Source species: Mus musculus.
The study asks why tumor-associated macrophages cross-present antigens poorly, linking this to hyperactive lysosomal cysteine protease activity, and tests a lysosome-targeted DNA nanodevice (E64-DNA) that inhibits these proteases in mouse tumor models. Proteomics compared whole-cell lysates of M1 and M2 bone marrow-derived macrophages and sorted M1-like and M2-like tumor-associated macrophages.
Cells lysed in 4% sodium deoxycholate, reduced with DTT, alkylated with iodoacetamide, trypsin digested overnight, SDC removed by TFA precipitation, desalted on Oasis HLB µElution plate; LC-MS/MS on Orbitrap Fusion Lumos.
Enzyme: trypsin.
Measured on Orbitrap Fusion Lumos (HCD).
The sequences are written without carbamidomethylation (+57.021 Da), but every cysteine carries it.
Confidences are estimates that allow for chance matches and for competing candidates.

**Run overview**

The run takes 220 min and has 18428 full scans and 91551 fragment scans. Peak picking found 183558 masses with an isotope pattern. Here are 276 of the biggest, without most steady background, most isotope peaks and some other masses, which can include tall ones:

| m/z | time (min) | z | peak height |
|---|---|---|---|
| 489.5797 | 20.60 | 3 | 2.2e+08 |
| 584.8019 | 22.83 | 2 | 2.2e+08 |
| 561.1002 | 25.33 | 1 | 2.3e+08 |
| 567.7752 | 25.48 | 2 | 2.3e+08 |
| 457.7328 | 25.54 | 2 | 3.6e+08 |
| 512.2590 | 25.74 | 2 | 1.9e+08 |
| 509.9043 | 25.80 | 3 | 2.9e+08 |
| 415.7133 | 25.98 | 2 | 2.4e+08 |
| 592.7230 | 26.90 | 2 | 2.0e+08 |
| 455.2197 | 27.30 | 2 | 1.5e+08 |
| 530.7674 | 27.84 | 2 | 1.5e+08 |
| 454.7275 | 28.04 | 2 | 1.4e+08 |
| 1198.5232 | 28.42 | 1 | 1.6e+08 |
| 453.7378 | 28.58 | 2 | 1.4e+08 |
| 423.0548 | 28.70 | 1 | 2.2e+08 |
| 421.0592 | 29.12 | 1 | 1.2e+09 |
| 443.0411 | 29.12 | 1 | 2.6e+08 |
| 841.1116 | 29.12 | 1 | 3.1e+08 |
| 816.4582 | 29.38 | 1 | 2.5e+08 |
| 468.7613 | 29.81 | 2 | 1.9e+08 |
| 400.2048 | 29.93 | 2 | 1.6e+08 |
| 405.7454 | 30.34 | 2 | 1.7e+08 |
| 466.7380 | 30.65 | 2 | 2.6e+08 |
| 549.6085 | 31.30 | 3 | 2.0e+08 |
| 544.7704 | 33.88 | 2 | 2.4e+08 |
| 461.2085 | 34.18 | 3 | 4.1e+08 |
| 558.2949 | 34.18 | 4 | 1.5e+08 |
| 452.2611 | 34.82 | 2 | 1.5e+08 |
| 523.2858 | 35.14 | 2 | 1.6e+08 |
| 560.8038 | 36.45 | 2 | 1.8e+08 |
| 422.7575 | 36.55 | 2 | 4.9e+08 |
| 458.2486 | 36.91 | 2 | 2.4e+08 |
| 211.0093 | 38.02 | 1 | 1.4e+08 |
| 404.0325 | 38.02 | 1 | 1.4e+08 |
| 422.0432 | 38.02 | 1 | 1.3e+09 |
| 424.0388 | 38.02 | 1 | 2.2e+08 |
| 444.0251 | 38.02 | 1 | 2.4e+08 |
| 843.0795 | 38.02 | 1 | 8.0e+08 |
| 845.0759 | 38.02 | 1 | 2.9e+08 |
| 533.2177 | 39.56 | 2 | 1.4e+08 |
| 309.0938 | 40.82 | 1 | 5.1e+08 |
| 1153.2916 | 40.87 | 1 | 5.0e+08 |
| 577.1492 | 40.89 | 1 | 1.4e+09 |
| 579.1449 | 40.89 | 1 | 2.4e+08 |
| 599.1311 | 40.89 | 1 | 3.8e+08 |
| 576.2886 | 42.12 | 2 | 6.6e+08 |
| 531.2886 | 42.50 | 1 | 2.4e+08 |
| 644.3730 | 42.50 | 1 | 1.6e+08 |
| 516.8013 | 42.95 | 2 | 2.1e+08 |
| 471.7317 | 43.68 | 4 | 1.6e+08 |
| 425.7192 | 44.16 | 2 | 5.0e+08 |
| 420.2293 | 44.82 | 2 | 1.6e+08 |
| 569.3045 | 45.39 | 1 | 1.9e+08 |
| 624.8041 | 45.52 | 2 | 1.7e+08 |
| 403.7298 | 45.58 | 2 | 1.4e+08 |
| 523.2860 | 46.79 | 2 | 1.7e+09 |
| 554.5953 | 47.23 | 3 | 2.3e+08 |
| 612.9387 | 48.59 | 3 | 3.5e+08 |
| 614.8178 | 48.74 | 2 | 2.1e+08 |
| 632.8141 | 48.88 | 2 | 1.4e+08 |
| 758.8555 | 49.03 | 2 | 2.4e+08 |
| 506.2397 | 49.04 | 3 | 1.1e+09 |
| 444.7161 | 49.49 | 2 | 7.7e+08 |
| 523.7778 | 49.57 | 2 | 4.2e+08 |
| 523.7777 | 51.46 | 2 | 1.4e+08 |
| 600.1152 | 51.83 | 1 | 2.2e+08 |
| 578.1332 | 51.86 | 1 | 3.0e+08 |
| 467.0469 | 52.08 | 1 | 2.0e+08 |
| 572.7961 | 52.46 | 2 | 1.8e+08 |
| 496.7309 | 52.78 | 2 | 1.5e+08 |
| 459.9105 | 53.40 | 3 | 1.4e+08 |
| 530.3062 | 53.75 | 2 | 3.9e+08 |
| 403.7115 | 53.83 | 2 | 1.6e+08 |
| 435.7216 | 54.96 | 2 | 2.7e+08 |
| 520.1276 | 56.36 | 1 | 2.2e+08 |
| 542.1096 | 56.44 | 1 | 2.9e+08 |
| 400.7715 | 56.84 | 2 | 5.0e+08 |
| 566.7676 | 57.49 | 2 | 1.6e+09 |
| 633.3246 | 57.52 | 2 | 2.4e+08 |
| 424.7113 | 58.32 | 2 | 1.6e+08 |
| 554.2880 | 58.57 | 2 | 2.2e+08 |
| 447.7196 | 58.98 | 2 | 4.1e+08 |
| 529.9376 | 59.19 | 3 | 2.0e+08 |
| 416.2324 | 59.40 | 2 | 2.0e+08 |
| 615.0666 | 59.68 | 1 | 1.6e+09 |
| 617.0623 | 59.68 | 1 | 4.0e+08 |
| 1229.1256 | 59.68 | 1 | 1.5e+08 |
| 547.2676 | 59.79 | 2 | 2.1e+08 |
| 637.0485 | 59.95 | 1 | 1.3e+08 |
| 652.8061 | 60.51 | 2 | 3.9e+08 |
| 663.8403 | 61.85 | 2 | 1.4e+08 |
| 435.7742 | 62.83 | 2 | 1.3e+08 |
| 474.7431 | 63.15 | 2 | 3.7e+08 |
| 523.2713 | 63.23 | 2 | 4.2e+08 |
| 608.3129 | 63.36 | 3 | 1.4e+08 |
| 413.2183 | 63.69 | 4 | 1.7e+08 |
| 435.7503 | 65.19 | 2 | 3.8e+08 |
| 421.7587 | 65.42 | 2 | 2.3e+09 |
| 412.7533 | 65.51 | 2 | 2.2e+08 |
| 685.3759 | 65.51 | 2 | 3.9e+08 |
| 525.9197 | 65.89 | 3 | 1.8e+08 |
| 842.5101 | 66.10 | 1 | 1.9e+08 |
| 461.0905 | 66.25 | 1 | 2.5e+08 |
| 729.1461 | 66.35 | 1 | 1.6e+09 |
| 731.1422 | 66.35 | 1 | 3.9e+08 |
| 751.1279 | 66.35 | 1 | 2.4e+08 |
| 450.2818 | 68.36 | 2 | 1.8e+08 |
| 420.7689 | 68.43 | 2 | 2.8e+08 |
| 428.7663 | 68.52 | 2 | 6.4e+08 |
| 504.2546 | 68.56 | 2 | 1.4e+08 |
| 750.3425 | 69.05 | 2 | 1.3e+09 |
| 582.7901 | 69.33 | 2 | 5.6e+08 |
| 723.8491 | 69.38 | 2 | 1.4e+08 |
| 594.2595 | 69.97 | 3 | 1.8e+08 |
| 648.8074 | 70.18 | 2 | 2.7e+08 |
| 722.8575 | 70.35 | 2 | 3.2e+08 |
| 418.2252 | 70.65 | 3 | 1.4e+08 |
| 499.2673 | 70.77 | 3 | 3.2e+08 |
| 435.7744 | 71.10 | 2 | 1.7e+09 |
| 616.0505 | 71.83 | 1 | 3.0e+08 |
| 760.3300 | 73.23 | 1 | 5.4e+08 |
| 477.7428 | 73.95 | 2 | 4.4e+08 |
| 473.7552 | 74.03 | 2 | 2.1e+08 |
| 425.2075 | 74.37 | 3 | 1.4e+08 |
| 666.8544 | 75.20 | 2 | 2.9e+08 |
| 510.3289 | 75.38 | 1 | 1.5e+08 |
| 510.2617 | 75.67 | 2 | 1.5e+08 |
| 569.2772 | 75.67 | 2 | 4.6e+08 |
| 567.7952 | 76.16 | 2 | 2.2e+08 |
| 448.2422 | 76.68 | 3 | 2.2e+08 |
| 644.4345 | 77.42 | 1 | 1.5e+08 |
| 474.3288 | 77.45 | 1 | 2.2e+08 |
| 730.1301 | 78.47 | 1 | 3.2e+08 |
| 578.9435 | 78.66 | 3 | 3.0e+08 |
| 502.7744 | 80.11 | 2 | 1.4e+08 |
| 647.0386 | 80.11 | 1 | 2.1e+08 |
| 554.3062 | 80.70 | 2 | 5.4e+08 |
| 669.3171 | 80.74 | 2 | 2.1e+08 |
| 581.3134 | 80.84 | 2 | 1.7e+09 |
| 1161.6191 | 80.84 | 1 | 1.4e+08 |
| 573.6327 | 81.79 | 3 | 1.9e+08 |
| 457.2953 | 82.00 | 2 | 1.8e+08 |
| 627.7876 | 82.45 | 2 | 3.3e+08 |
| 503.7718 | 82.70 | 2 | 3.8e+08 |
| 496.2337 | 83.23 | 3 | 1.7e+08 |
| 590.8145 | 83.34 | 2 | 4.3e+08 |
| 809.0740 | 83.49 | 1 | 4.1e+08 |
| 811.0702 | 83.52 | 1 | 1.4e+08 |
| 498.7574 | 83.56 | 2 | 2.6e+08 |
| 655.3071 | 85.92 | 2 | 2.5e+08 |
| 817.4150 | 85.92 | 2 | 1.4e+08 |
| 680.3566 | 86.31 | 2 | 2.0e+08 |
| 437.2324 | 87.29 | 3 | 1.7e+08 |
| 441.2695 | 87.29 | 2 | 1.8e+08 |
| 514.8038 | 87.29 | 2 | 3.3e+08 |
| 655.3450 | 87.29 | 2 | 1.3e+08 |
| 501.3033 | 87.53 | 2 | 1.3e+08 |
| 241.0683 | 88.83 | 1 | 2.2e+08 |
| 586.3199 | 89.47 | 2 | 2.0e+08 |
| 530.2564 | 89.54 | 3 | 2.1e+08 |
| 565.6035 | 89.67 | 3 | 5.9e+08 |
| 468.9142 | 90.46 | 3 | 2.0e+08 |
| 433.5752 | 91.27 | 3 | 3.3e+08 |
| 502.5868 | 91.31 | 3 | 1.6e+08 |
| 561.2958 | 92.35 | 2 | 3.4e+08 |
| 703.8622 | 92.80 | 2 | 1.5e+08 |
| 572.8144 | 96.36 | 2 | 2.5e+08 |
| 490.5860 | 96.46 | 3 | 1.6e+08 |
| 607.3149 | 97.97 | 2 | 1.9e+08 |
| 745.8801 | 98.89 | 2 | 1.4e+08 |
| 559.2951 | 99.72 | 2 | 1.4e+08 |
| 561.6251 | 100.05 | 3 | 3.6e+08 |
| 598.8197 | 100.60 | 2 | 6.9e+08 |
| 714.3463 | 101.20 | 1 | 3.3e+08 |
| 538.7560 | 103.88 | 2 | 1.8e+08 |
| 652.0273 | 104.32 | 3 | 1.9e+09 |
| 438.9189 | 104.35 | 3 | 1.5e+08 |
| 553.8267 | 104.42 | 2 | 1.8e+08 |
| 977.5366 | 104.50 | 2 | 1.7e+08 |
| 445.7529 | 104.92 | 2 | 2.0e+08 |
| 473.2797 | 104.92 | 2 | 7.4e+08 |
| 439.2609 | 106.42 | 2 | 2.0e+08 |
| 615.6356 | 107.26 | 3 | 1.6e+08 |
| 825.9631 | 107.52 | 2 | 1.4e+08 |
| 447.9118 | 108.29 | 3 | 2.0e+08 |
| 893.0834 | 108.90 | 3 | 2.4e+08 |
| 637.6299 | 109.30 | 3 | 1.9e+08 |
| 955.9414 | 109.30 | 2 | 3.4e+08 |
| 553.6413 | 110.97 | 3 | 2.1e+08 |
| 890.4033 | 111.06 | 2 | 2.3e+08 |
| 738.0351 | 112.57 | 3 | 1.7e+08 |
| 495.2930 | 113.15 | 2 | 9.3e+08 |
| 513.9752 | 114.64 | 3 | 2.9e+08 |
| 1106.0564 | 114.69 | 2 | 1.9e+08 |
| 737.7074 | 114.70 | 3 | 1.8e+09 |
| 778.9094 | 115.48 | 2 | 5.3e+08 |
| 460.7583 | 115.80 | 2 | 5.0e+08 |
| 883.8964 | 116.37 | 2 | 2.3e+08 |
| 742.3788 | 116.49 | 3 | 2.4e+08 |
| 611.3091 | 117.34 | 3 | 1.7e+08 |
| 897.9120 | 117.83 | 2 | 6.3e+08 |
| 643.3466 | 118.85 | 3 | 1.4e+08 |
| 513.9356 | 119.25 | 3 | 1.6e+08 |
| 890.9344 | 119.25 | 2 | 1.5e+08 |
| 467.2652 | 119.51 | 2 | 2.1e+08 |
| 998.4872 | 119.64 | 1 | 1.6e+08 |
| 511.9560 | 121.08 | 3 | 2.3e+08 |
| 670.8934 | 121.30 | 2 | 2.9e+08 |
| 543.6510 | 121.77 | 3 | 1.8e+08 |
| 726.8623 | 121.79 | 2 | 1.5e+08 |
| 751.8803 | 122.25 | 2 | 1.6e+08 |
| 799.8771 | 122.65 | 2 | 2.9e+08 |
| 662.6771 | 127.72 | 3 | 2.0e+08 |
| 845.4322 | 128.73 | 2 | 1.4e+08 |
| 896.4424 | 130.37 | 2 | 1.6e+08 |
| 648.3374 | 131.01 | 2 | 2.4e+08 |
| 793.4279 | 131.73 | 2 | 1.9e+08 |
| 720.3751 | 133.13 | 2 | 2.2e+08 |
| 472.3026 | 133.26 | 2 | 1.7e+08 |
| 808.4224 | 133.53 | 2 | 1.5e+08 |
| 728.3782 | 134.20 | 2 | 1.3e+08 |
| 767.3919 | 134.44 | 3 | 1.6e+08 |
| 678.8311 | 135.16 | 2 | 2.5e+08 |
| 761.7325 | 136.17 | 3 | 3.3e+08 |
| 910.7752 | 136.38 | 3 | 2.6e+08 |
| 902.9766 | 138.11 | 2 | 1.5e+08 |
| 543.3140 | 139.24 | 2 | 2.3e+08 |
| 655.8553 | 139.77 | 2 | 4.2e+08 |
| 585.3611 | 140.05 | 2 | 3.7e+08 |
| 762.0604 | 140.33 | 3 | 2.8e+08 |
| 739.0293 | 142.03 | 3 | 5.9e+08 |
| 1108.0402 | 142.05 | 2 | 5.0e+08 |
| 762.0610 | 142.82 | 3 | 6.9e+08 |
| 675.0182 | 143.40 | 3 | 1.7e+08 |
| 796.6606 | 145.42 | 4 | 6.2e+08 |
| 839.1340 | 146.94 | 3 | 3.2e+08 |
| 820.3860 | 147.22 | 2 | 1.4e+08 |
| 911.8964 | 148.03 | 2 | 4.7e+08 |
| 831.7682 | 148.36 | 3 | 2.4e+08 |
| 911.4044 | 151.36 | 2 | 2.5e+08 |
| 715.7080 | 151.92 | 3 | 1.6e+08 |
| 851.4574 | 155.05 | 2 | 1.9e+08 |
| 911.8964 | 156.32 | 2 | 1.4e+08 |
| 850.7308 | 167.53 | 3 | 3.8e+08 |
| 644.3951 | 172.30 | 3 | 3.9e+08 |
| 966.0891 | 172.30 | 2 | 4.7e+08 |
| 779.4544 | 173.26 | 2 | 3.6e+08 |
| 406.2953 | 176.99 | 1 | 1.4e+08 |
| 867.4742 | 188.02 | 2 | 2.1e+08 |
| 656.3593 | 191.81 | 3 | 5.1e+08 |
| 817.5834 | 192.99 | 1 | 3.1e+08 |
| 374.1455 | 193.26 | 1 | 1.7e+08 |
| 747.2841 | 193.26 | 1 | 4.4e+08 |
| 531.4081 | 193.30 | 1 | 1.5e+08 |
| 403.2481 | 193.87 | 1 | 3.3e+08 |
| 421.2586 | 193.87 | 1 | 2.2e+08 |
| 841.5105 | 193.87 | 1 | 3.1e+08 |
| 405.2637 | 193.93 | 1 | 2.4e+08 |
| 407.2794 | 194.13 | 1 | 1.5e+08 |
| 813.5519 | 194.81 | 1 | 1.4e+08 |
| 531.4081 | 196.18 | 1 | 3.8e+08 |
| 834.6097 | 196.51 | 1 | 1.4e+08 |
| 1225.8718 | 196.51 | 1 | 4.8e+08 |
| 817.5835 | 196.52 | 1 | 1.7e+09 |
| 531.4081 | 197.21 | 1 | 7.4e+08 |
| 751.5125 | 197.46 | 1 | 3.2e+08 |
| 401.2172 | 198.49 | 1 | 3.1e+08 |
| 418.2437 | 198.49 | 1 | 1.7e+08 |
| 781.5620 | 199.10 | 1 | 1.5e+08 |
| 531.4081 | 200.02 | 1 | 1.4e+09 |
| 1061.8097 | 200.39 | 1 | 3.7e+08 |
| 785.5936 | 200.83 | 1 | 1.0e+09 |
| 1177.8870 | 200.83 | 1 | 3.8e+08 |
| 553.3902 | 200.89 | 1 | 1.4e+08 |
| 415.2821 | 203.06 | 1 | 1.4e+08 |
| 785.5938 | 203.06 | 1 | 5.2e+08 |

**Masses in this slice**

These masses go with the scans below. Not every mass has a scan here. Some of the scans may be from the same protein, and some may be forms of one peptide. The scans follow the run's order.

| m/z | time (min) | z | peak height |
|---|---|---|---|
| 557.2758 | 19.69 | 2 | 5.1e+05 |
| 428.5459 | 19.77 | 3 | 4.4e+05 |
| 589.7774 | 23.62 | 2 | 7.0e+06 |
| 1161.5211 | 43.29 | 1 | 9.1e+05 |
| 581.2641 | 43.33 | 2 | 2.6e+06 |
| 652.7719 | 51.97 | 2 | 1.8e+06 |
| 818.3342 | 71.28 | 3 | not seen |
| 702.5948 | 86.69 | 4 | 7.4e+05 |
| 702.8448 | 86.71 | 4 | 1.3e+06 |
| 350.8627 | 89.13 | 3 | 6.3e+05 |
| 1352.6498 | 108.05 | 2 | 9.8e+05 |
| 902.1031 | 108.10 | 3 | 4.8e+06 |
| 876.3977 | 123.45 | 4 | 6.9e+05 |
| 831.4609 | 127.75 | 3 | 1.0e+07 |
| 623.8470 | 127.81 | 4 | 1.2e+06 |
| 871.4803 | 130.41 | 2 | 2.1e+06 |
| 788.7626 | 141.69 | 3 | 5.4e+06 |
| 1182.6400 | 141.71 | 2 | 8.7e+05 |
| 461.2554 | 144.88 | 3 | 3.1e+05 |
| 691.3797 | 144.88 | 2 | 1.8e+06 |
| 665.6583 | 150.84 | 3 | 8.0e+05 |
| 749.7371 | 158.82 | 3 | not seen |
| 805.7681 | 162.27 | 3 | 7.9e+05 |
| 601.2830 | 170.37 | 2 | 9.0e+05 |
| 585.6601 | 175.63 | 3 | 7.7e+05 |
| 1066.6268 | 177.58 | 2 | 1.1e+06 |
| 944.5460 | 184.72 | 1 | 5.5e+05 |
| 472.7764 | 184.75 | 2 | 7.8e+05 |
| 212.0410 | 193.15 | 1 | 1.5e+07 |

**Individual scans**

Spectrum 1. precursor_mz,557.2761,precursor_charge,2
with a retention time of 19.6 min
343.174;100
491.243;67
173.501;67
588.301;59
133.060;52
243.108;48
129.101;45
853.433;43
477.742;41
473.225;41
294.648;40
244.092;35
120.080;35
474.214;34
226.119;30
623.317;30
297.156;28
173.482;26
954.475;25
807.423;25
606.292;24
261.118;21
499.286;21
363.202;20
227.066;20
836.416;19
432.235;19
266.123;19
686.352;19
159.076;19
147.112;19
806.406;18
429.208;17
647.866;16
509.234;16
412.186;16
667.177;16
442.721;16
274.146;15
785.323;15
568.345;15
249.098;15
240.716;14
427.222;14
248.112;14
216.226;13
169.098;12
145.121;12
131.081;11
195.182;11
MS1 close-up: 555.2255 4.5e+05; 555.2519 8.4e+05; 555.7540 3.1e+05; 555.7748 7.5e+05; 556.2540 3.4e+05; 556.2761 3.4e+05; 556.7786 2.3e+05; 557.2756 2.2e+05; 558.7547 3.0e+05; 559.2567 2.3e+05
Rank 1: QHPQPPPAQN, probability 0.99
Source protein: Zyxin (Zyx, Q62523)
Peaks accounted for: 133.06 y1, 169.10 int(PA), 226.12 int(PQ), 243.11 y2-18, 244.09 y2-17, 248.11 b2-18, 249.10 b2-17, 261.12 y2, 266.12 b2, 294.65 b5^2, 297.16 int(PAQ), 343.17 b6^2, 363.20 int(PPPA), 412.19 y4-17, 427.22 b8^2, 429.21 y4, 473.23 b4-18, 474.21 b4-17, 491.24 b4, 509.23 y5-17, 606.29 y6-17, 623.32 y6, 836.42 b8-17, 853.43 b8

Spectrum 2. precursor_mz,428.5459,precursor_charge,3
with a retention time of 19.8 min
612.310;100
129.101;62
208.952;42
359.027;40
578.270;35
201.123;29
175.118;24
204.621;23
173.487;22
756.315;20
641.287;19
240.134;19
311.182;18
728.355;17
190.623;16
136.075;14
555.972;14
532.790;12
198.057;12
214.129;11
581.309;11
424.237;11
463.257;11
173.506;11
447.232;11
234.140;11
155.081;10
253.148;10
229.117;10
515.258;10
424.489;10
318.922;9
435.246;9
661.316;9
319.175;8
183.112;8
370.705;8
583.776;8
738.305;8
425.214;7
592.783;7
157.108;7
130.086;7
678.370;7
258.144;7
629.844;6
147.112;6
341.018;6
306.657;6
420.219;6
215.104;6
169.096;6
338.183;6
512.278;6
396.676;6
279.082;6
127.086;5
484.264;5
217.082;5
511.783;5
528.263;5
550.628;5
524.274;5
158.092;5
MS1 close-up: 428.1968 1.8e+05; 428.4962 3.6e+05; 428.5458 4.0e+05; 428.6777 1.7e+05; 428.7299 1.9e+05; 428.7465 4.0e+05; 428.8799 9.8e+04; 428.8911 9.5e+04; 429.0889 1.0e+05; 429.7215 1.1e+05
Rank 1: VEADEKPGPADR, probability 0.99
Source protein: a variant or close relative of Rho guanine nucleotide exchange factor 1 (Arhgef1, Q61210)
Peaks accounted for: 157.11 y1-18, 158.09 y1-17, 175.12 y1, 201.12 a2, 229.12 b2, 306.66 y6^2, 370.71 y7^2, 515.26 y5, 528.26 y10^2, 583.78 y11-18^2, 592.78 y11^2, 612.31 y6

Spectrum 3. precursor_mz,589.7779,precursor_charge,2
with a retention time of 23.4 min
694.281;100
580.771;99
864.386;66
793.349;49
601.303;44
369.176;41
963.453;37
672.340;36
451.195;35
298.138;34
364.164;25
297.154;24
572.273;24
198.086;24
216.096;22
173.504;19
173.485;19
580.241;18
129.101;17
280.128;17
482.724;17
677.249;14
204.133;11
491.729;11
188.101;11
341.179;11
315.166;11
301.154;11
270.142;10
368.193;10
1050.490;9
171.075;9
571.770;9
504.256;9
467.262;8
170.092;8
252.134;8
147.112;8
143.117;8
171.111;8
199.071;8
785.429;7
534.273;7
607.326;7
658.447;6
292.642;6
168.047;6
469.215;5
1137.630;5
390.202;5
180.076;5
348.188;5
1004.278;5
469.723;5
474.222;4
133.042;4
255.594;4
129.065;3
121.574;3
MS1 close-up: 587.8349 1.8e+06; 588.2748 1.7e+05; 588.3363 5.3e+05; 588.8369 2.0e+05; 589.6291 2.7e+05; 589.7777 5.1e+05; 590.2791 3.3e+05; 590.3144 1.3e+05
Rank 1: QSVAVNESCGK, probability 0.99
Source protein: Zyxin (Zyx, Q62523)
Peaks accounted for: 129.10 y1-18, 133.04 immonium C(cam), 143.12 int(VA-28), 147.11 y1, 171.11 int(VA), 188.10 a2, 198.09 b2-18, 199.07 b2-17, 204.13 y2, 216.10 b2, 297.15 b3-18, 298.14 b3-17, 315.17 b3, 364.16 y3, 368.19 b4-18, 369.18 b4-17, 451.20 y4, 467.26 b5-18, 580.24 y5, 580.77 precursor-18^2, 677.25 y6-17, 694.28 y6, 793.35 y7, 864.39 y8, 963.45 y9, 1050.49 y10

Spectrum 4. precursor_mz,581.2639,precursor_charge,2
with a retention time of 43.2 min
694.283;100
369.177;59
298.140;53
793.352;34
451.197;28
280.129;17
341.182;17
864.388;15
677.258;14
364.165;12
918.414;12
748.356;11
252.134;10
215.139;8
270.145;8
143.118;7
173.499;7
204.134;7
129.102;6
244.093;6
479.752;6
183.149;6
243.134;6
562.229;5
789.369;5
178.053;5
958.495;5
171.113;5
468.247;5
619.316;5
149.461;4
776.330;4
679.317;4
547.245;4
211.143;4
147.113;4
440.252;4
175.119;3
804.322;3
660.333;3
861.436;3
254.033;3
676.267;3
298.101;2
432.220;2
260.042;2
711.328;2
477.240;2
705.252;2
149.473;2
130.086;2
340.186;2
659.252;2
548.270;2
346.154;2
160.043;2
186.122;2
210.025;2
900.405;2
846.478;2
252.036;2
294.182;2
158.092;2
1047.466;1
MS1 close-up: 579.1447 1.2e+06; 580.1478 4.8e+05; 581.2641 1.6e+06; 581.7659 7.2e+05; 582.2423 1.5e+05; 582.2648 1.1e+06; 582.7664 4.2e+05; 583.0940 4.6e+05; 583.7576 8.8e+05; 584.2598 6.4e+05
Compared with scan 3, the neutral mass is about 17.03 Da lighter. The peaks in common include that scan's y1, y2, y3, y4, y6, y7 and y8. Shifted by that mass: scan 3's b3 to 298.14.
Rank 1: [Gln->pyro-Glu]-QSVAVNESCGK, probability 0.99
Source protein: Zyxin (Zyx, Q62523)
Peaks accounted for: 129.10 y1-18, 130.09 y1-17, 143.12 int(VA-28), 147.11 y1, 171.11 int(VA), 186.12 y2-18, 204.13 y2, 244.09 int(NE), 270.15 a3, 280.13 b3-18, 298.14 b3, 341.18 a4, 346.15 y3-18, 364.17 y3, 369.18 b4, 440.25 a5, 451.20 y4, 468.25 b5, 562.23 y5-18, 676.27 y6-18, 677.26 y6-17, 694.28 y6, 711.33 b7, 776.33 y7-17, 793.35 y7, 864.39 y8
Likely co-fragmented peptide: TTPIEAASSGAR/2 at m/z 580.80, with 175.12 y1, 477.24 y5, 619.32 y7, 748.36 y8, 958.50 y10

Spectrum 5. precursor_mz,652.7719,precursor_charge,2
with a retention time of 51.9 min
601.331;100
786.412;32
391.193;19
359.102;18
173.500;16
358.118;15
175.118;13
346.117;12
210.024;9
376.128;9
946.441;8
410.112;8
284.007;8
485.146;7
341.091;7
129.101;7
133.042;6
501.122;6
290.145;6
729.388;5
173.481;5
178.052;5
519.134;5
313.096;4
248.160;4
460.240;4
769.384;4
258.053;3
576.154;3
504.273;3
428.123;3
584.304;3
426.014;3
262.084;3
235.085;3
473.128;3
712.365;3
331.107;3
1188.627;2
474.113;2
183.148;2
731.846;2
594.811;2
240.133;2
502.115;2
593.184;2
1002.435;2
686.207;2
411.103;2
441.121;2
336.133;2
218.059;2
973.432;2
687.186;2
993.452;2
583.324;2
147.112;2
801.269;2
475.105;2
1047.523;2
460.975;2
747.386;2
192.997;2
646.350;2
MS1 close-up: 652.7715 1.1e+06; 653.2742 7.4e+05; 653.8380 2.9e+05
Rank 1: CN[Ammonia-loss]TCGQPITDR, probability 0.75 or other, probability 0.25
Source protein: Zyxin (Zyx, Q62523), if the peptide is right
Peaks accounted for: 133.04 a1, 175.12 y1, 218.06 int(CG), 258.05 b2, 262.08 int(TC), 290.15 y2, 331.11 a3, 341.09 b3-18, 346.12 int(CGQ), 359.10 b3, 391.19 y3, 501.12 b4-18, 504.27 y4, 519.13 b4, 576.15 b5, 583.32 y5-18, 584.30 y5-17, 601.33 y5, 686.21 b6-18, 687.19 b6-17, 712.37 y6-17, 729.39 y6, 769.38 y7-17, 786.41 y7, 801.27 b7, 946.44 y8

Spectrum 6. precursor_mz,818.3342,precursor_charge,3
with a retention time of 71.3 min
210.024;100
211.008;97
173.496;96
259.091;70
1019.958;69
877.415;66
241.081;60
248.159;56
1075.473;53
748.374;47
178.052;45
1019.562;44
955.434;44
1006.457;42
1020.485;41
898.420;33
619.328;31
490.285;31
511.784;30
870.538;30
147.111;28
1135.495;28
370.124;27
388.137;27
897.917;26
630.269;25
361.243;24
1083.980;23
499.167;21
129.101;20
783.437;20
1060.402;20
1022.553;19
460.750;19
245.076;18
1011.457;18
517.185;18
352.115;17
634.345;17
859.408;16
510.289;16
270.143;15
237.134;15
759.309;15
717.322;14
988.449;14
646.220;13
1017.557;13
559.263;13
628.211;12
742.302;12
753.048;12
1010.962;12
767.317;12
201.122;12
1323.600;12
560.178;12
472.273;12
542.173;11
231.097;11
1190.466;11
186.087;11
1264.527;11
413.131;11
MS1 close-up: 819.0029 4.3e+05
Rank 1: ISDGQEEADDEEEEEEEEITK, probability 0.99
Source protein: Protein canopy homolog 4 (Cnpy4, Q8BQ47)
Peaks accounted for: 129.10 y1-18, 147.11 y1, 201.12 b2, 237.13 y4-17^2, 248.16 y2, 361.24 y3, 472.27 y4-18, 490.29 y4, 619.33 y5, 630.27 b6, 748.37 y6, 759.31 b7, 859.41 y7-18, 877.42 y7, 988.45 y8-18, 1006.46 y8, 1060.40 b10, 1135.50 y9, 1264.53 y10

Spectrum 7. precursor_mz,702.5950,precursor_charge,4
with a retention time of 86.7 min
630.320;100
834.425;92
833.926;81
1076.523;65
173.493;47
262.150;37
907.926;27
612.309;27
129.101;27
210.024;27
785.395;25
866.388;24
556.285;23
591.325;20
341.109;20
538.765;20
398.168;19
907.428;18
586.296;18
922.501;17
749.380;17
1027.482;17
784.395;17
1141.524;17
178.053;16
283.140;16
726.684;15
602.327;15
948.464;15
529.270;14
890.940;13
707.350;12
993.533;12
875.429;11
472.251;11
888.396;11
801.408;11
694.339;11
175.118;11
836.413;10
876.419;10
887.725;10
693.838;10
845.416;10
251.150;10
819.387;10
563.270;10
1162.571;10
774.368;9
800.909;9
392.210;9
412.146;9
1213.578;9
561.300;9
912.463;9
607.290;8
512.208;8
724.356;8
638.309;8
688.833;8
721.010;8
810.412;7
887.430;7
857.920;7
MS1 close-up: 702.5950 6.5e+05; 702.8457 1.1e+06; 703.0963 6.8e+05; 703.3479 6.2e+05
Rank 1: DRTVGTPGQDNPGVSLHPLSTDSVDSR, probability 0.99
Source protein: Rho guanine nucleotide exchange factor 1 (Arhgef1, Q61210)
Peaks accounted for: 175.12 y1, 251.15 int(LH), 262.15 y2, 283.14 int(PGQ), 398.17 int(PGQD), 472.25 b4, 512.21 int(PGQDN), 529.27 b5, 538.77 y10^2, 556.29 y16^3, 563.27 y5, 591.33 int(PGVSLH), 602.33 a6, 607.29 y11^2, 612.31 b6-18, 630.32 b6, 688.83 b14-18^2, 694.34 y20^3, 707.35 y13^2, 726.68 y21^3, 784.40 b8, 785.40 y15^2, 833.93 y16^2, 834.43 y16^2 iso1, 857.92 b17-17^2, 866.39 y8, 890.94 y17^2, 912.46 b9, 948.46 y18^2, 1027.48 b10, 1076.52 y10, 1141.52 b11, 1213.58 y11

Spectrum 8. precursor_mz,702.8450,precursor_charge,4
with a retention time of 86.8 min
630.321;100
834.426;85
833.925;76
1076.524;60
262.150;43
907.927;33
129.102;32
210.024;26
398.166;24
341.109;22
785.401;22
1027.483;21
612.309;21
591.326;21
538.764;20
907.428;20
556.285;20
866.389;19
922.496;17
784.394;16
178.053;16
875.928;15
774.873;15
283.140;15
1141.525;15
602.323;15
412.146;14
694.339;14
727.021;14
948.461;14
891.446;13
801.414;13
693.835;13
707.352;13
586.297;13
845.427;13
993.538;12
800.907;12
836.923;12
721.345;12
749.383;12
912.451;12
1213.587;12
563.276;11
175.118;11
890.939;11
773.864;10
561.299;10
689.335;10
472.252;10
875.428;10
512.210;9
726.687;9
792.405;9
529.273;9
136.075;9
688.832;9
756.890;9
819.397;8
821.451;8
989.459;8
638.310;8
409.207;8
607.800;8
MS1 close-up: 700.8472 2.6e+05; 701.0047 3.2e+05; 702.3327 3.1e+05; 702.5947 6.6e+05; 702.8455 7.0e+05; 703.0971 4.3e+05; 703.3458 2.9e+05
Rank 1: DRTVGTPGQDNPGVSLHPLSTDSVDSR picked at isotope +1, probability 0.99
Source protein: Rho guanine nucleotide exchange factor 1 (Arhgef1, Q61210)
Peaks accounted for: 175.12 y1, 262.15 y2, 283.14 int(PGQ), 398.17 int(PGQD), 472.25 b4, 512.21 int(PGQDN), 529.27 b5, 538.76 y10^2, 556.29 y16^3, 563.28 y5, 591.33 int(PGVSLH), 602.32 a6, 612.31 b6-18, 630.32 b6, 688.83 b14-18^2, 689.34 b14-18^2 iso1, 694.34 y20^3, 707.35 y13^2, 726.69 y21^3, 727.02 y21^3 iso1, 756.89 y14^2, 784.39 b8, 785.40 y15^2, 833.93 y16^2, 834.43 y16^2 iso1, 866.39 y8, 890.94 y17^2, 891.45 y17^2 iso1, 912.45 b9, 948.46 y18^2, 1027.48 b10, 1076.52 y10, 1141.53 b11, 1213.59 y11

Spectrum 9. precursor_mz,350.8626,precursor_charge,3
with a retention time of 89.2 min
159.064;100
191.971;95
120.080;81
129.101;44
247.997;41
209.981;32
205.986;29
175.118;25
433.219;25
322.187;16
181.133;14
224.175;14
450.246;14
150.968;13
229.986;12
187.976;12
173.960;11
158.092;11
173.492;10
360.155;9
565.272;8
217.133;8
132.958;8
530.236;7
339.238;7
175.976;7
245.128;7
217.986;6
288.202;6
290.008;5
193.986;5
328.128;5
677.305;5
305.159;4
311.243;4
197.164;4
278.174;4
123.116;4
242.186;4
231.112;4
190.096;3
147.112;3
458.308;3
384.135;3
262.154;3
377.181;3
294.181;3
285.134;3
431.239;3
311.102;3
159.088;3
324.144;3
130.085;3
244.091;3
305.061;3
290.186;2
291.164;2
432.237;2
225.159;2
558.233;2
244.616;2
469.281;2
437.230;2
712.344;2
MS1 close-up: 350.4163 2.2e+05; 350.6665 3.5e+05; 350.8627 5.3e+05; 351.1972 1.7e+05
Rank 1: KLPFDQFR, probability 0.99
Source protein: Ectonucleoside triphosphate diphosphohydrolase 1 (Entpd1, P55772)
Peaks accounted for: 120.08 immonium F, 158.09 y1-17, 175.12 y1, 224.18 b2-18, 225.16 b2-17, 242.19 b2, 305.16 y2-17, 311.24 a3, 322.19 y2, 339.24 b3, 360.16 int(PFD), 432.24 y3-18, 433.22 y3-17, 450.25 y3, 469.28 b4-17, 565.27 y4, 712.34 y5

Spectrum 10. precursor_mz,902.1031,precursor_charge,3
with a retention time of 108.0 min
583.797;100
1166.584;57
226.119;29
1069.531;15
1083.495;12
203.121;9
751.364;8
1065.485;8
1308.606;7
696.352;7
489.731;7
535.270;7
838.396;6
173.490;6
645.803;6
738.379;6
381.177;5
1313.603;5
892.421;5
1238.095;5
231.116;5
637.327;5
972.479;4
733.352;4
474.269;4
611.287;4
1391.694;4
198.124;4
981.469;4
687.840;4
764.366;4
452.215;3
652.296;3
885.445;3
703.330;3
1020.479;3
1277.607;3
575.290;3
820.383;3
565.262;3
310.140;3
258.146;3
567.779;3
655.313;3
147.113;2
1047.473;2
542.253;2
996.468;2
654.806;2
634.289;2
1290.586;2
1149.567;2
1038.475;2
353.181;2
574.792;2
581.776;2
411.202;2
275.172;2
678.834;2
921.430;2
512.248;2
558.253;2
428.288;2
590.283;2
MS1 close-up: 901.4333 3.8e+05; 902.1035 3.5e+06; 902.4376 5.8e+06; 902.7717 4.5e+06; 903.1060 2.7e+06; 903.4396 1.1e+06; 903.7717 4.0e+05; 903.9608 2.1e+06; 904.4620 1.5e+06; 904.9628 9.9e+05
Rank 1: MVPPDAPSSVSTGSPQPPSFTYAQQK, probability 0.99
Source protein: Zyxin (Zyx, Q62523)
Peaks accounted for: 147.11 y1, 198.12 int(PQ-28), 203.12 a2, 226.12 int(PQ), 231.12 b2, 258.15 y2-17, 275.17 y2, 310.14 int(PPD), 381.18 int(PPDA), 474.27 y4, 535.27 y9^2, 565.26 int(PPDAPS), 574.79 y10-18^2, 575.29 y10-18^2 iso1, 583.80 y10^2, 611.29 b6, 637.33 y5, 687.84 y12-17^2, 696.35 y12^2, 738.38 y6, 885.45 y7, 972.48 y8, 981.47 b10, 1069.53 y9, 1149.57 y10-17, 1166.58 y10, 1277.61 y11-17, 1313.60 b14, 1391.69 y12

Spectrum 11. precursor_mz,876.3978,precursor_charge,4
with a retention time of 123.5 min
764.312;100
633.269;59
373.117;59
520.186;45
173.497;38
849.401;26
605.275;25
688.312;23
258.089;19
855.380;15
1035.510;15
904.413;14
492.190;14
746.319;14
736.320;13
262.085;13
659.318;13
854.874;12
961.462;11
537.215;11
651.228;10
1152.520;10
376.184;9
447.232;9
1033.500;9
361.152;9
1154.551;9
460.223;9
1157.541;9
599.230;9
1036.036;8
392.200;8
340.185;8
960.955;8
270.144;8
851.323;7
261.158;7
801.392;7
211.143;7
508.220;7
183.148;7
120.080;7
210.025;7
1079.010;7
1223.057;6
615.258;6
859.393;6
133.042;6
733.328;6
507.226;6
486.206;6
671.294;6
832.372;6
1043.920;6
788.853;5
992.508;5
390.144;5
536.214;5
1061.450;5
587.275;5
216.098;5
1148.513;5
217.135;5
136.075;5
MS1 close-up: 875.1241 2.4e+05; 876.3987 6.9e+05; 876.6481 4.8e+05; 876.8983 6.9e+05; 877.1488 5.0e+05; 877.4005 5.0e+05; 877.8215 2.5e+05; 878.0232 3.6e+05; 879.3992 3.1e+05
Rank 1: TCVVCACPLEGTSFIVDQANQPHCVPDYHK, probability 0.90
Source protein: Zyxin (Zyx, Q62523)
Peaks accounted for: 120.08 immonium F, 133.04 immonium C(cam), 136.08 immonium Y, 262.09 b2, 361.15 b3, 447.23 y3, 460.22 b4, 659.32 y5, 733.33 y12^2, 788.85 y13-17^2, 851.32 b7, 854.87 y14^2, 855.38 y14^2 iso1, 904.41 y15^2, 960.96 y16^2, 961.46 y16^2 iso1, 1061.45 b9, 1148.51 y20-17^2, 1152.52 y9

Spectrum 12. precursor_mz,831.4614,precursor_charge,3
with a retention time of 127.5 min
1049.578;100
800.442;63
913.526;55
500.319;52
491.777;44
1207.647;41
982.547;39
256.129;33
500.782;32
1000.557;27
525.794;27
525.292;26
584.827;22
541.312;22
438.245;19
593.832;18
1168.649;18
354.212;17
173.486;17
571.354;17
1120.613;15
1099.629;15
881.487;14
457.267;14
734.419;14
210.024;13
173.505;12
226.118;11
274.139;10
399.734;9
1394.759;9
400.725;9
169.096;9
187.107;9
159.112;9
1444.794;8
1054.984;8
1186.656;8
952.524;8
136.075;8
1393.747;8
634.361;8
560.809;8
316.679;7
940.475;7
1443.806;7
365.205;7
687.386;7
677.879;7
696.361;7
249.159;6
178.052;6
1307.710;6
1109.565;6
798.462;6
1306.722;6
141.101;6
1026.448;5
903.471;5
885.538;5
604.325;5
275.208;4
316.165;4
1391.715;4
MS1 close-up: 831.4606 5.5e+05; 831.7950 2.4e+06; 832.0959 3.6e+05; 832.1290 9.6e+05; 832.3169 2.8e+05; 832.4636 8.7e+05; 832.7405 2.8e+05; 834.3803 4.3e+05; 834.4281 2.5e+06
Rank 1: [Acetyl]-AAPRPPPAISVSVSAPAFYAPQKK, probability 0.99
Source protein: Zyxin (Zyx, Q62523)
Peaks accounted for: 136.08 immonium Y, 141.10 int(AP-28), 159.11 int(SV-28), 169.10 int(AP), 187.11 int(SV), 226.12 int(PQ), 256.13 int(SAP), 274.14 int(SVS), 275.21 y2, 316.17 int(PAF), 316.68 b6^2, 354.21 int(PQK), 365.21 b7^2, 400.73 b8^2, 438.25 b4, 457.27 b9^2, 491.78 b10-18^2, 500.32 y4, 500.78 b10^2, 525.29 y9^2, 525.79 y9^2 iso1, 541.31 b11-18^2, 560.81 y10^2, 571.35 y5, 584.83 b12-18^2, 593.83 b12^2, 604.33 y11^2, 634.36 b13-18^2, 677.88 b14-18^2, 734.42 y6, 800.44 b8, 881.49 y7, 913.53 b9, 952.52 y8, 982.55 b10-18, 1000.56 b10, 1049.58 y9, 1099.63 b11, 1120.61 y10, 1168.65 b12-18, 1186.66 b12, 1207.65 y11, 1306.72 y12, 1393.75 y13, 1394.76 y13 iso1, 1443.81 b15

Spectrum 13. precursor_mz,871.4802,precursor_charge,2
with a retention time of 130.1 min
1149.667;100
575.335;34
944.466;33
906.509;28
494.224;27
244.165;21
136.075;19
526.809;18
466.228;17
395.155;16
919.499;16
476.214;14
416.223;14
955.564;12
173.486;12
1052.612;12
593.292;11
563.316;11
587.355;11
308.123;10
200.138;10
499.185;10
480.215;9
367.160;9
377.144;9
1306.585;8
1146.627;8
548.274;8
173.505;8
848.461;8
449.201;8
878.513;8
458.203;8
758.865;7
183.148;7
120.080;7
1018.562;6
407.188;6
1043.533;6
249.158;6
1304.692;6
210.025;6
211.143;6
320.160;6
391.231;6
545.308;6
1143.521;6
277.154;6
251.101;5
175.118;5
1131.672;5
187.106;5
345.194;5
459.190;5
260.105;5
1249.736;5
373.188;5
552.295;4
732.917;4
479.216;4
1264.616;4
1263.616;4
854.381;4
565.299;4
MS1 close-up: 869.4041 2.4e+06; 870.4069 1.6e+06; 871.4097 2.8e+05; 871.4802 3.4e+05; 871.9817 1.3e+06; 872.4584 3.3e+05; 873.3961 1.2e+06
Rank 1: VSSGYVPPPVATPFVPK, probability 0.90
Source protein: Zyxin (Zyx, Q62523)
Peaks accounted for: 120.08 immonium F, 136.08 immonium Y, 187.11 b2, 244.17 y2, 308.12 int(SGY), 320.16 int(GYV), 391.23 int(VPPP), 395.16 int(SSGY), 466.23 a5, 476.21 b5-18, 494.22 b5, 526.81 y10^2, 563.32 int(PPPVAT), 565.30 a6, 575.34 y11^2, 587.36 y5, 593.29 b6, 955.56 y9, 1052.61 y10, 1149.67 y11

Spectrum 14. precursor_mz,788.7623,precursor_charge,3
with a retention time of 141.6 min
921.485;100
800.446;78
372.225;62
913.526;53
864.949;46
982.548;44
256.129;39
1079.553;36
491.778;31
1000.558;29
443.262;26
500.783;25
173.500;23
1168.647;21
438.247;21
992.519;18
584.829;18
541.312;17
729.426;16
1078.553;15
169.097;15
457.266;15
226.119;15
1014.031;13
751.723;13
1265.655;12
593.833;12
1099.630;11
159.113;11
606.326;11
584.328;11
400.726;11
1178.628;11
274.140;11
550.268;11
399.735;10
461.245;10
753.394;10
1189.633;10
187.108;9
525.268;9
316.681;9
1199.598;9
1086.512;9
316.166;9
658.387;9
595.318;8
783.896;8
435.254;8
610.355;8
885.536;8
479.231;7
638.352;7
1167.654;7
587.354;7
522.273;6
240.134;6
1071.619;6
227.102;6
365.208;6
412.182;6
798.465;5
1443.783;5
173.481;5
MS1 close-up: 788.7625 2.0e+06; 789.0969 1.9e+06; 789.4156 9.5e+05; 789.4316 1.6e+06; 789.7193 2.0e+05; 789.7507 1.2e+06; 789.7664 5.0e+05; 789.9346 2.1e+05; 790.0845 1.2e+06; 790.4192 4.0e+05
Relative to scan 12, this peptide measures about 128.10 Da lighter. Shared peaks include scan 12's b8, b8^2, b9, b9^2, b10, b10^2, b11 and b12^2. Moved by the same mass: scan 12's y4 to 372.23 (y3 here), y5 to 443.26 (y4 here), y6 to 606.33 (y5 here), y7 to 753.39 (y6 here), y9 to 921.49 (y8 here).
Rank 1: [Acetyl]-AAPRPPPAISVSVSAPAFYAPQK, probability 0.99
Source protein: Zyxin (Zyx, Q62523)
Peaks accounted for: 159.11 int(SV-28), 169.10 int(AP), 187.11 int(SV), 226.12 int(PQ), 240.13 int(APA), 256.13 int(SAP), 274.14 int(SVS), 316.17 int(PAF), 316.68 b6^2, 365.21 b7^2, 372.23 y3, 400.73 b8^2, 438.25 b4, 443.26 y4, 457.27 b9^2, 461.25 y8^2, 479.23 int(PAFY), 491.78 b10-18^2, 500.78 b10^2, 541.31 b11-18^2, 550.27 int(PAFYA), 584.83 b12-18^2, 593.83 b12^2, 606.33 y5, 753.39 y6, 800.45 b8, 885.54 a9, 913.53 b9, 921.49 y8, 982.55 b10-18, 992.52 y9, 1000.56 b10, 1079.55 y10, 1099.63 b11, 1168.65 b12-18, 1178.63 y11, 1265.66 y12

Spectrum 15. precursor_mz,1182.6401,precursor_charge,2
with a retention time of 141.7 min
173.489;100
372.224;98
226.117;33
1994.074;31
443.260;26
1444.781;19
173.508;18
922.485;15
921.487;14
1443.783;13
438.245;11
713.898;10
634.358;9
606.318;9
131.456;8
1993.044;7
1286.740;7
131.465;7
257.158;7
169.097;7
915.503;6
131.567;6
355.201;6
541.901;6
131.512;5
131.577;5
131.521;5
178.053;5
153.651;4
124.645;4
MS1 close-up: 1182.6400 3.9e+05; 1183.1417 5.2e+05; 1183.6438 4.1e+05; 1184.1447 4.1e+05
The same neutral mass as scan 14, at another charge and at about the same time. The peaks in common include scan 14's b4, y3, y4, y5 and y8.
Rank 1: [Acetyl]-AAPRPPPAISVSVSAPAFYAPQK, probability 0.90
Source protein: Zyxin (Zyx, Q62523)
Peaks accounted for: 169.10 int(AP), 226.12 int(PQ), 257.16 y2-18, 355.20 y3-17, 372.22 y3, 438.25 b4, 443.26 y4, 606.32 y5, 634.36 b13-18^2, 713.90 b15-17^2, 915.50 y18^2, 921.49 y8, 922.49 y8 iso1, 1443.78 b15, 1444.78 b15 iso1, 1993.04 b20

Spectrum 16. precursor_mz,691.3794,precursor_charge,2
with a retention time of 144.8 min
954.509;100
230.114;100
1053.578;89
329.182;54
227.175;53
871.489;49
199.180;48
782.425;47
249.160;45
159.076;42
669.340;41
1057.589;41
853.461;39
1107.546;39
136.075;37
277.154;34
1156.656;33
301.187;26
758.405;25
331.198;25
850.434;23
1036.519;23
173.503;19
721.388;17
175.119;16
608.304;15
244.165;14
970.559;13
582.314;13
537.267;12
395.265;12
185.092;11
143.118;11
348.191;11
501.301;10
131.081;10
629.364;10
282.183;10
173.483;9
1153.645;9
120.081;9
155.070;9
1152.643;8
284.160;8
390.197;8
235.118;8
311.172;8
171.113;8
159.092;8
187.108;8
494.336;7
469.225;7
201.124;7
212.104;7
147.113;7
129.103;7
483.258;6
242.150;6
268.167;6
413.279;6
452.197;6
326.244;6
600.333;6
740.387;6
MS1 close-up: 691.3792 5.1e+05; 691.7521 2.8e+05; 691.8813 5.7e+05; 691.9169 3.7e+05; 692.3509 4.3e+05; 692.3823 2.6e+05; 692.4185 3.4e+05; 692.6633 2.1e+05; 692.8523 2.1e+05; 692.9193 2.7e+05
Rank 1: SAAVVTAISLYMR, probability 0.99
Source protein: Rho guanine nucleotide exchange factor 1 (Arhgef1, Q61210)
Peaks accounted for: 131.08 a2, 136.08 immonium Y, 143.12 int(AV-28), 159.08 b2, 171.11 int(AV), 175.12 y1, 201.12 int(VT), 212.10 b3-18, 230.11 b3, 242.15 int(AAV), 249.16 int(LY-28), 277.15 int(LY), 301.19 a4, 311.17 b4-18, 329.18 b4, 452.20 y3-17, 469.23 y3, 582.31 y4, 600.33 b7, 669.34 y5, 782.43 y6, 853.46 y7, 954.51 y8, 1053.58 y9, 1152.64 y10, 1153.65 y10 iso1
Likely co-fragmented peptide: LLVSVLEQGLSPK/2 at m/z 691.92, with 147.11 y1, 227.18 b2, 244.17 y2, 326.24 b3, 331.20 y3, 413.28 b4, 501.30 y5, 629.36 y6, 758.41 y7, 871.49 y8, 970.56 y9, 1057.59 y10, 1156.66 y11

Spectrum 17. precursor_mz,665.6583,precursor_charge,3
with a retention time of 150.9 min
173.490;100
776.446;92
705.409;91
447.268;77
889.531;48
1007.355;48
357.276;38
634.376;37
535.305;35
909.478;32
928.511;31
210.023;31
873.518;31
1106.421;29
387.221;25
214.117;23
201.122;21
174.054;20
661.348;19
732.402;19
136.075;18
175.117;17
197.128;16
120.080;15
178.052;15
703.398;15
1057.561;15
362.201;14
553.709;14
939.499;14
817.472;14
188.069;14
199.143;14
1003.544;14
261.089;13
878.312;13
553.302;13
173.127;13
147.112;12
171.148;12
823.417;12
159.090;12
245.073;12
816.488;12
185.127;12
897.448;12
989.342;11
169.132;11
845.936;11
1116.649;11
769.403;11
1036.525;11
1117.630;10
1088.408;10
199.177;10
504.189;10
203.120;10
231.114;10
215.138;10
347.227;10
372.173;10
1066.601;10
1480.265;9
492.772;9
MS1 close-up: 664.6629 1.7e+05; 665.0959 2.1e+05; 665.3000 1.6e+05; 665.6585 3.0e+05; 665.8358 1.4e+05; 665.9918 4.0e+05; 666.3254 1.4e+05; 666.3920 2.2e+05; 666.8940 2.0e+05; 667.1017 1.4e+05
Rank 1: MESEQSADEVLAAVSTSLK, probability 0.99
Source protein: Ectonucleoside triphosphate diphosphohydrolase 1 (Entpd1, P55772)
Peaks accounted for: 147.11 y1, 261.09 b2, 347.23 y3, 535.31 y5, 634.38 y6, 705.41 y7, 776.45 y8, 878.31 b8, 889.53 y9, 989.34 b9-18, 1007.36 b9, 1088.41 b10-18, 1106.42 b10, 1117.63 y11

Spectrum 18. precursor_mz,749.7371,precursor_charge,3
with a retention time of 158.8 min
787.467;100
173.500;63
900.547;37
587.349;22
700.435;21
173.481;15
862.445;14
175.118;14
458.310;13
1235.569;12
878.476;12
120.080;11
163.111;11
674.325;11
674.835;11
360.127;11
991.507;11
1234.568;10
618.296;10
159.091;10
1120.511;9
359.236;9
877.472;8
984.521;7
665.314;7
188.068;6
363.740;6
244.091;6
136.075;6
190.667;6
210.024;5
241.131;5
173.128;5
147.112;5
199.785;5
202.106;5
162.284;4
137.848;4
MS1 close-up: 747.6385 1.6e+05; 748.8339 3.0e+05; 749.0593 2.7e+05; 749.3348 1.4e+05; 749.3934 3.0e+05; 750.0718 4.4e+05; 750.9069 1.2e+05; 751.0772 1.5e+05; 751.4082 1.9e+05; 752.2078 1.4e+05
Rank 1: GPVHTQEIEENLLSLEVAIR, probability 0.99
Source protein: Rho guanine nucleotide exchange factor 1 (Arhgef1, Q61210)
Peaks accounted for: 175.12 y1, 244.09 int(EN), 359.24 y3, 458.31 y4, 587.35 y5, 665.31 b12-18^2, 674.33 b12^2, 700.44 y6, 787.47 y7, 862.45 b8, 878.48 y15^2, 900.55 y8, 1120.51 b10, 1234.57 b11, 1235.57 b11 iso1

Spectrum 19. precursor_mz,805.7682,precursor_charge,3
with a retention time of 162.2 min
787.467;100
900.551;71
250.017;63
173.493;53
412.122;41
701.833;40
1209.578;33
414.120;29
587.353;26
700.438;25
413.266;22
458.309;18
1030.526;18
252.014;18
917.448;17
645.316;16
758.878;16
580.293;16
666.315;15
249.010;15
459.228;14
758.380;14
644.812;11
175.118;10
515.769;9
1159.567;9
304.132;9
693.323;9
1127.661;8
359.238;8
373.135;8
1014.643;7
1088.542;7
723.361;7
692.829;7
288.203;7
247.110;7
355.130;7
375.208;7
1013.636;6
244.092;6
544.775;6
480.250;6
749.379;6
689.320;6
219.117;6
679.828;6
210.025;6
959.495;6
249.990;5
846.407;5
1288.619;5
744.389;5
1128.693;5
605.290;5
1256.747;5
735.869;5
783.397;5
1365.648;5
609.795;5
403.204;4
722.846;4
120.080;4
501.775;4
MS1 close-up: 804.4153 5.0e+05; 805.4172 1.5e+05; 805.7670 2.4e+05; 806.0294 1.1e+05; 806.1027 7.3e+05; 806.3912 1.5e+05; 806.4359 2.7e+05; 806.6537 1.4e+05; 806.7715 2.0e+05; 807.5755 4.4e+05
Relative to scan 18, this peptide measures about 168.09 Da heavier. Shared peaks include that scan's y1, y3, y4, y5, y6, y7 and y8. Moved by the same mass, divided by the ion's charge: that scan's b8 to 1030.53 (b10 here), b10 to 1288.62 (b12 here), b12^2 to 758.38 (b14^2 here).
Rank 1: APGPVHTQEIEENLLSLEVAIR, probability 0.99
Source protein: Rho guanine nucleotide exchange factor 1 (Arhgef1, Q61210)
Peaks accounted for: 175.12 y1, 244.09 int(EN), 288.20 y2, 359.24 y3, 373.14 int(EEN), 458.31 y4, 459.23 b9^2, 515.77 b10^2, 580.29 b11^2, 587.35 y5, 644.81 b12^2, 645.32 b12^2 iso1, 692.83 b13-18^2, 693.32 b13-17^2, 700.44 y6, 701.83 b13^2, 758.38 b14^2, 758.88 b14^2 iso1, 787.47 y7, 900.55 y8, 917.45 b9, 1013.64 y9, 1014.64 y9 iso1, 1030.53 b10, 1159.57 b11, 1288.62 b12

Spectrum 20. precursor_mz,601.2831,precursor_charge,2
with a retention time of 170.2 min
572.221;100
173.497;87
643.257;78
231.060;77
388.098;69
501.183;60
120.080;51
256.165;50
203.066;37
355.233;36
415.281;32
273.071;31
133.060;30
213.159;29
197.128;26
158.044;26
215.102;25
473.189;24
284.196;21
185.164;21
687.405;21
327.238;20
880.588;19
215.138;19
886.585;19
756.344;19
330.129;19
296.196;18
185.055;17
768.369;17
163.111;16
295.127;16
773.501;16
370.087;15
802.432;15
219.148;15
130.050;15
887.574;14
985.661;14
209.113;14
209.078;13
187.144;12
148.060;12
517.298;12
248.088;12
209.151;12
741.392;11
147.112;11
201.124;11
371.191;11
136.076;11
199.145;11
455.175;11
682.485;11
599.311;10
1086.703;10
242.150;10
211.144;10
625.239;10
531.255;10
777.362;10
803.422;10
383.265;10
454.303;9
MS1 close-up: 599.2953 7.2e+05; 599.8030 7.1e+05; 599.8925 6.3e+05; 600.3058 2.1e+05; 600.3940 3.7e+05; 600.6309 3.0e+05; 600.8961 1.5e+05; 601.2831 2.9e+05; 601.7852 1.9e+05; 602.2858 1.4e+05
Rank 1: no confident match

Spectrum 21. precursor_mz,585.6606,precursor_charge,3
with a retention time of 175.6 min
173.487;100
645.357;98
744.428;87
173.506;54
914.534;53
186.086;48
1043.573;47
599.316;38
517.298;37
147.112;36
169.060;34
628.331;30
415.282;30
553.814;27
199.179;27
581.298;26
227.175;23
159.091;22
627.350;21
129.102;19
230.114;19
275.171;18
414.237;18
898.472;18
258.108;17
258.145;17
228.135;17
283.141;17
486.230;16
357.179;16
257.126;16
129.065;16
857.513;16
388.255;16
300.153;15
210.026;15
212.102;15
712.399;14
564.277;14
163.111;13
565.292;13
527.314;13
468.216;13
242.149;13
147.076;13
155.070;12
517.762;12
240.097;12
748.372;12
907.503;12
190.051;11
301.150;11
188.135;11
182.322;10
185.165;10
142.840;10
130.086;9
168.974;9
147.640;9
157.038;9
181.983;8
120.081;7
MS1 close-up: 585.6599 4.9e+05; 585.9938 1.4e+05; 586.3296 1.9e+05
Rank 1: GQATQLLEGLVQELQK, probability 0.99
Source protein: Signal transducer and activator of transcription 5A (Stat5a, P42230)
Peaks accounted for: 129.10 y1-18, 130.09 y1-17, 147.11 y1, 169.06 b2-17, 186.09 b2, 199.18 int(LL-28), 212.10 int(TQ-18), 227.18 int(LL), 228.14 int(VQ), 230.11 int(TQ), 240.10 b3-17, 242.15 int(QL), 257.13 b3, 258.11 int(QE), 258.15 y2-17, 275.17 y2, 283.14 int(QAT-18), 301.15 int(QAT), 357.18 int(VQE), 388.26 y3, 414.24 int(ATQL), 468.22 b5-18, 486.23 b5, 517.30 y4, 581.30 b6-18, 599.32 b6, 627.35 y5-18, 628.33 y5-17, 645.36 y5, 712.40 b7, 744.43 y6, 857.51 y7, 898.47 b9, 914.53 y8, 1043.57 y9

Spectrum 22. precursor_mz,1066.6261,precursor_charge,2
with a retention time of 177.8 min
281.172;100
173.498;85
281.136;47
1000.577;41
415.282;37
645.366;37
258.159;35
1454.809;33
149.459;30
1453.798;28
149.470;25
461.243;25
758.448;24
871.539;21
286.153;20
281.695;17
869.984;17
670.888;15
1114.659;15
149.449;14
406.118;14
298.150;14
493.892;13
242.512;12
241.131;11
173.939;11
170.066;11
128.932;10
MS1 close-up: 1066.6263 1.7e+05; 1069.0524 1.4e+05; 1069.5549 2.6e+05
Rank 1: VLVLTSCRAFLLSARIPSK picked at isotope +1, probability 0.60 or other, probability 0.40
Source protein: F-actin-uncapping protein LRRC16A (Carmil1, Q6EDY6), if the peptide is right
Peaks accounted for: 758.45 y7, 871.54 y8, 1000.58 b9, 1114.66 y10-17

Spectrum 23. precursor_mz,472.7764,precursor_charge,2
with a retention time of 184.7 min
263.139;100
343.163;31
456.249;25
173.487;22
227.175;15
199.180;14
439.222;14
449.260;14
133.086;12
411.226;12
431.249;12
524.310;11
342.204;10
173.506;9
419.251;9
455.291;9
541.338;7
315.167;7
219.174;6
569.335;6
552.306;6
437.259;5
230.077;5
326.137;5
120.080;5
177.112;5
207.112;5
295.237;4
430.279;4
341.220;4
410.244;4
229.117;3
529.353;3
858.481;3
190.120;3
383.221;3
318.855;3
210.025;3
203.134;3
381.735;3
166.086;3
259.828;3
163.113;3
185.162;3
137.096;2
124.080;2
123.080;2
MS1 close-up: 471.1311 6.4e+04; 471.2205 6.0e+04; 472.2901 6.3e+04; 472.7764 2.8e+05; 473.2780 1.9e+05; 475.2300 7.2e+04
Rank 1: LLNDLLPF, probability 0.99
Source protein: Rho guanine nucleotide exchange factor 1 (Arhgef1, Q61210)
Peaks accounted for: 120.08 immonium F, 166.09 y1, 199.18 a2, 227.18 b2, 229.12 int(DL), 230.08 int(ND), 263.14 y2, 341.22 b3, 342.20 int(DLL), 343.16 int(LND), 439.22 b4-17, 456.25 b4, 541.34 a5, 552.31 b5-17, 569.34 b5

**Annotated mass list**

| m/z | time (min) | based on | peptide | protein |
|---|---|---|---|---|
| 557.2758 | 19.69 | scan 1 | QHPQPPPAQN | Zyx |
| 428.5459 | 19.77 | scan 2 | VEADEKPGPADR | a variant or close relative of Arhgef1 |
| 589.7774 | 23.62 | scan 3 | QSVAVNESCGK | Zyx |
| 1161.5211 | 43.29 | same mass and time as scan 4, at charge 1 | [Gln->pyro-Glu]-QSVAVNESCGK | Zyx |
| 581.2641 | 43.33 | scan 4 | [Gln->pyro-Glu]-QSVAVNESCGK | Zyx |
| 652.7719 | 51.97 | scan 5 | CN[Ammonia-loss]TCGQPITDR (uncertain) | Zyx, if the peptide is right |
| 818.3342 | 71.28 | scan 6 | ISDGQEEADDEEEEEEEEITK | Cnpy4 |
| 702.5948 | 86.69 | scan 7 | DRTVGTPGQDNPGVSLHPLSTDSVDSR | Arhgef1 |
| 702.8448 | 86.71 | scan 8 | DRTVGTPGQDNPGVSLHPLSTDSVDSR picked at isotope +1 | Arhgef1 |
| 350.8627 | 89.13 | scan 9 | KLPFDQFR | Entpd1 |
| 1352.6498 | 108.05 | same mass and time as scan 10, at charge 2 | MVPPDAPSSVSTGSPQPPSFTYAQQK | Zyx |
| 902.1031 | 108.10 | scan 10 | MVPPDAPSSVSTGSPQPPSFTYAQQK | Zyx |
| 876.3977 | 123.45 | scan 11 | TCVVCACPLEGTSFIVDQANQPHCVPDYHK | Zyx |
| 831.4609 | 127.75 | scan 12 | [Acetyl]-AAPRPPPAISVSVSAPAFYAPQKK | Zyx |
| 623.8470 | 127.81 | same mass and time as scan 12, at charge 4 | [Acetyl]-AAPRPPPAISVSVSAPAFYAPQKK | Zyx |
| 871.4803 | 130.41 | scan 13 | VSSGYVPPPVATPFVPK | Zyx |
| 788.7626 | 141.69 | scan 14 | [Acetyl]-AAPRPPPAISVSVSAPAFYAPQK | Zyx |
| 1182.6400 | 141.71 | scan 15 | [Acetyl]-AAPRPPPAISVSVSAPAFYAPQK | Zyx |
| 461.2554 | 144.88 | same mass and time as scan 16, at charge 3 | SAAVVTAISLYMR | Arhgef1 |
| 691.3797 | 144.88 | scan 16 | SAAVVTAISLYMR | Arhgef1 |
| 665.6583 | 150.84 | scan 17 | MESEQSADEVLAAVSTSLK | Entpd1 |
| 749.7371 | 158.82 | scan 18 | GPVHTQEIEENLLSLEVAIR | Arhgef1 |
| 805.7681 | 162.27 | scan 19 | APGPVHTQEIEENLLSLEVAIR | Arhgef1 |
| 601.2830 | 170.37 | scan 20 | unlabelled | - |
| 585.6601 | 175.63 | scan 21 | GQATQLLEGLVQELQK | Stat5a |
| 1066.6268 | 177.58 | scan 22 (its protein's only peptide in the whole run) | VLVLTSCRAFLLSARIPSK picked at isotope +1 (uncertain) | Carmil1, if the peptide is right (rests on one peptide) |
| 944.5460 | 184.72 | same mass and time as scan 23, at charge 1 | LLNDLLPF | Arhgef1 |
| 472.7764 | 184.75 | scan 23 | LLNDLLPF | Arhgef1 |
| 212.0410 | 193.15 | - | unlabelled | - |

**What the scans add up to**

- Scans 1, 3, 4, 10, 11, 12, 13, 14 and 15: 7 peptides of Zyxin (Zyx, Q62523). These scans cover residues 2-25, 169-185, 287-312, 321-330, 368-378 and 461-490 of its 564 residues. Scan 5 may belong here too.
- Scans 2, 7, 8, 16, 18, 19 and 23: 6 peptides of Rho guanine nucleotide exchange factor 1 (Arhgef1, Q61210) or of its close relatives.
- Scans 9 and 17: 2 peptides of Ectonucleoside triphosphate diphosphohydrolase 1 (Entpd1, P55772). These scans cover residues 139-157 and 307-314 of its 510 residues.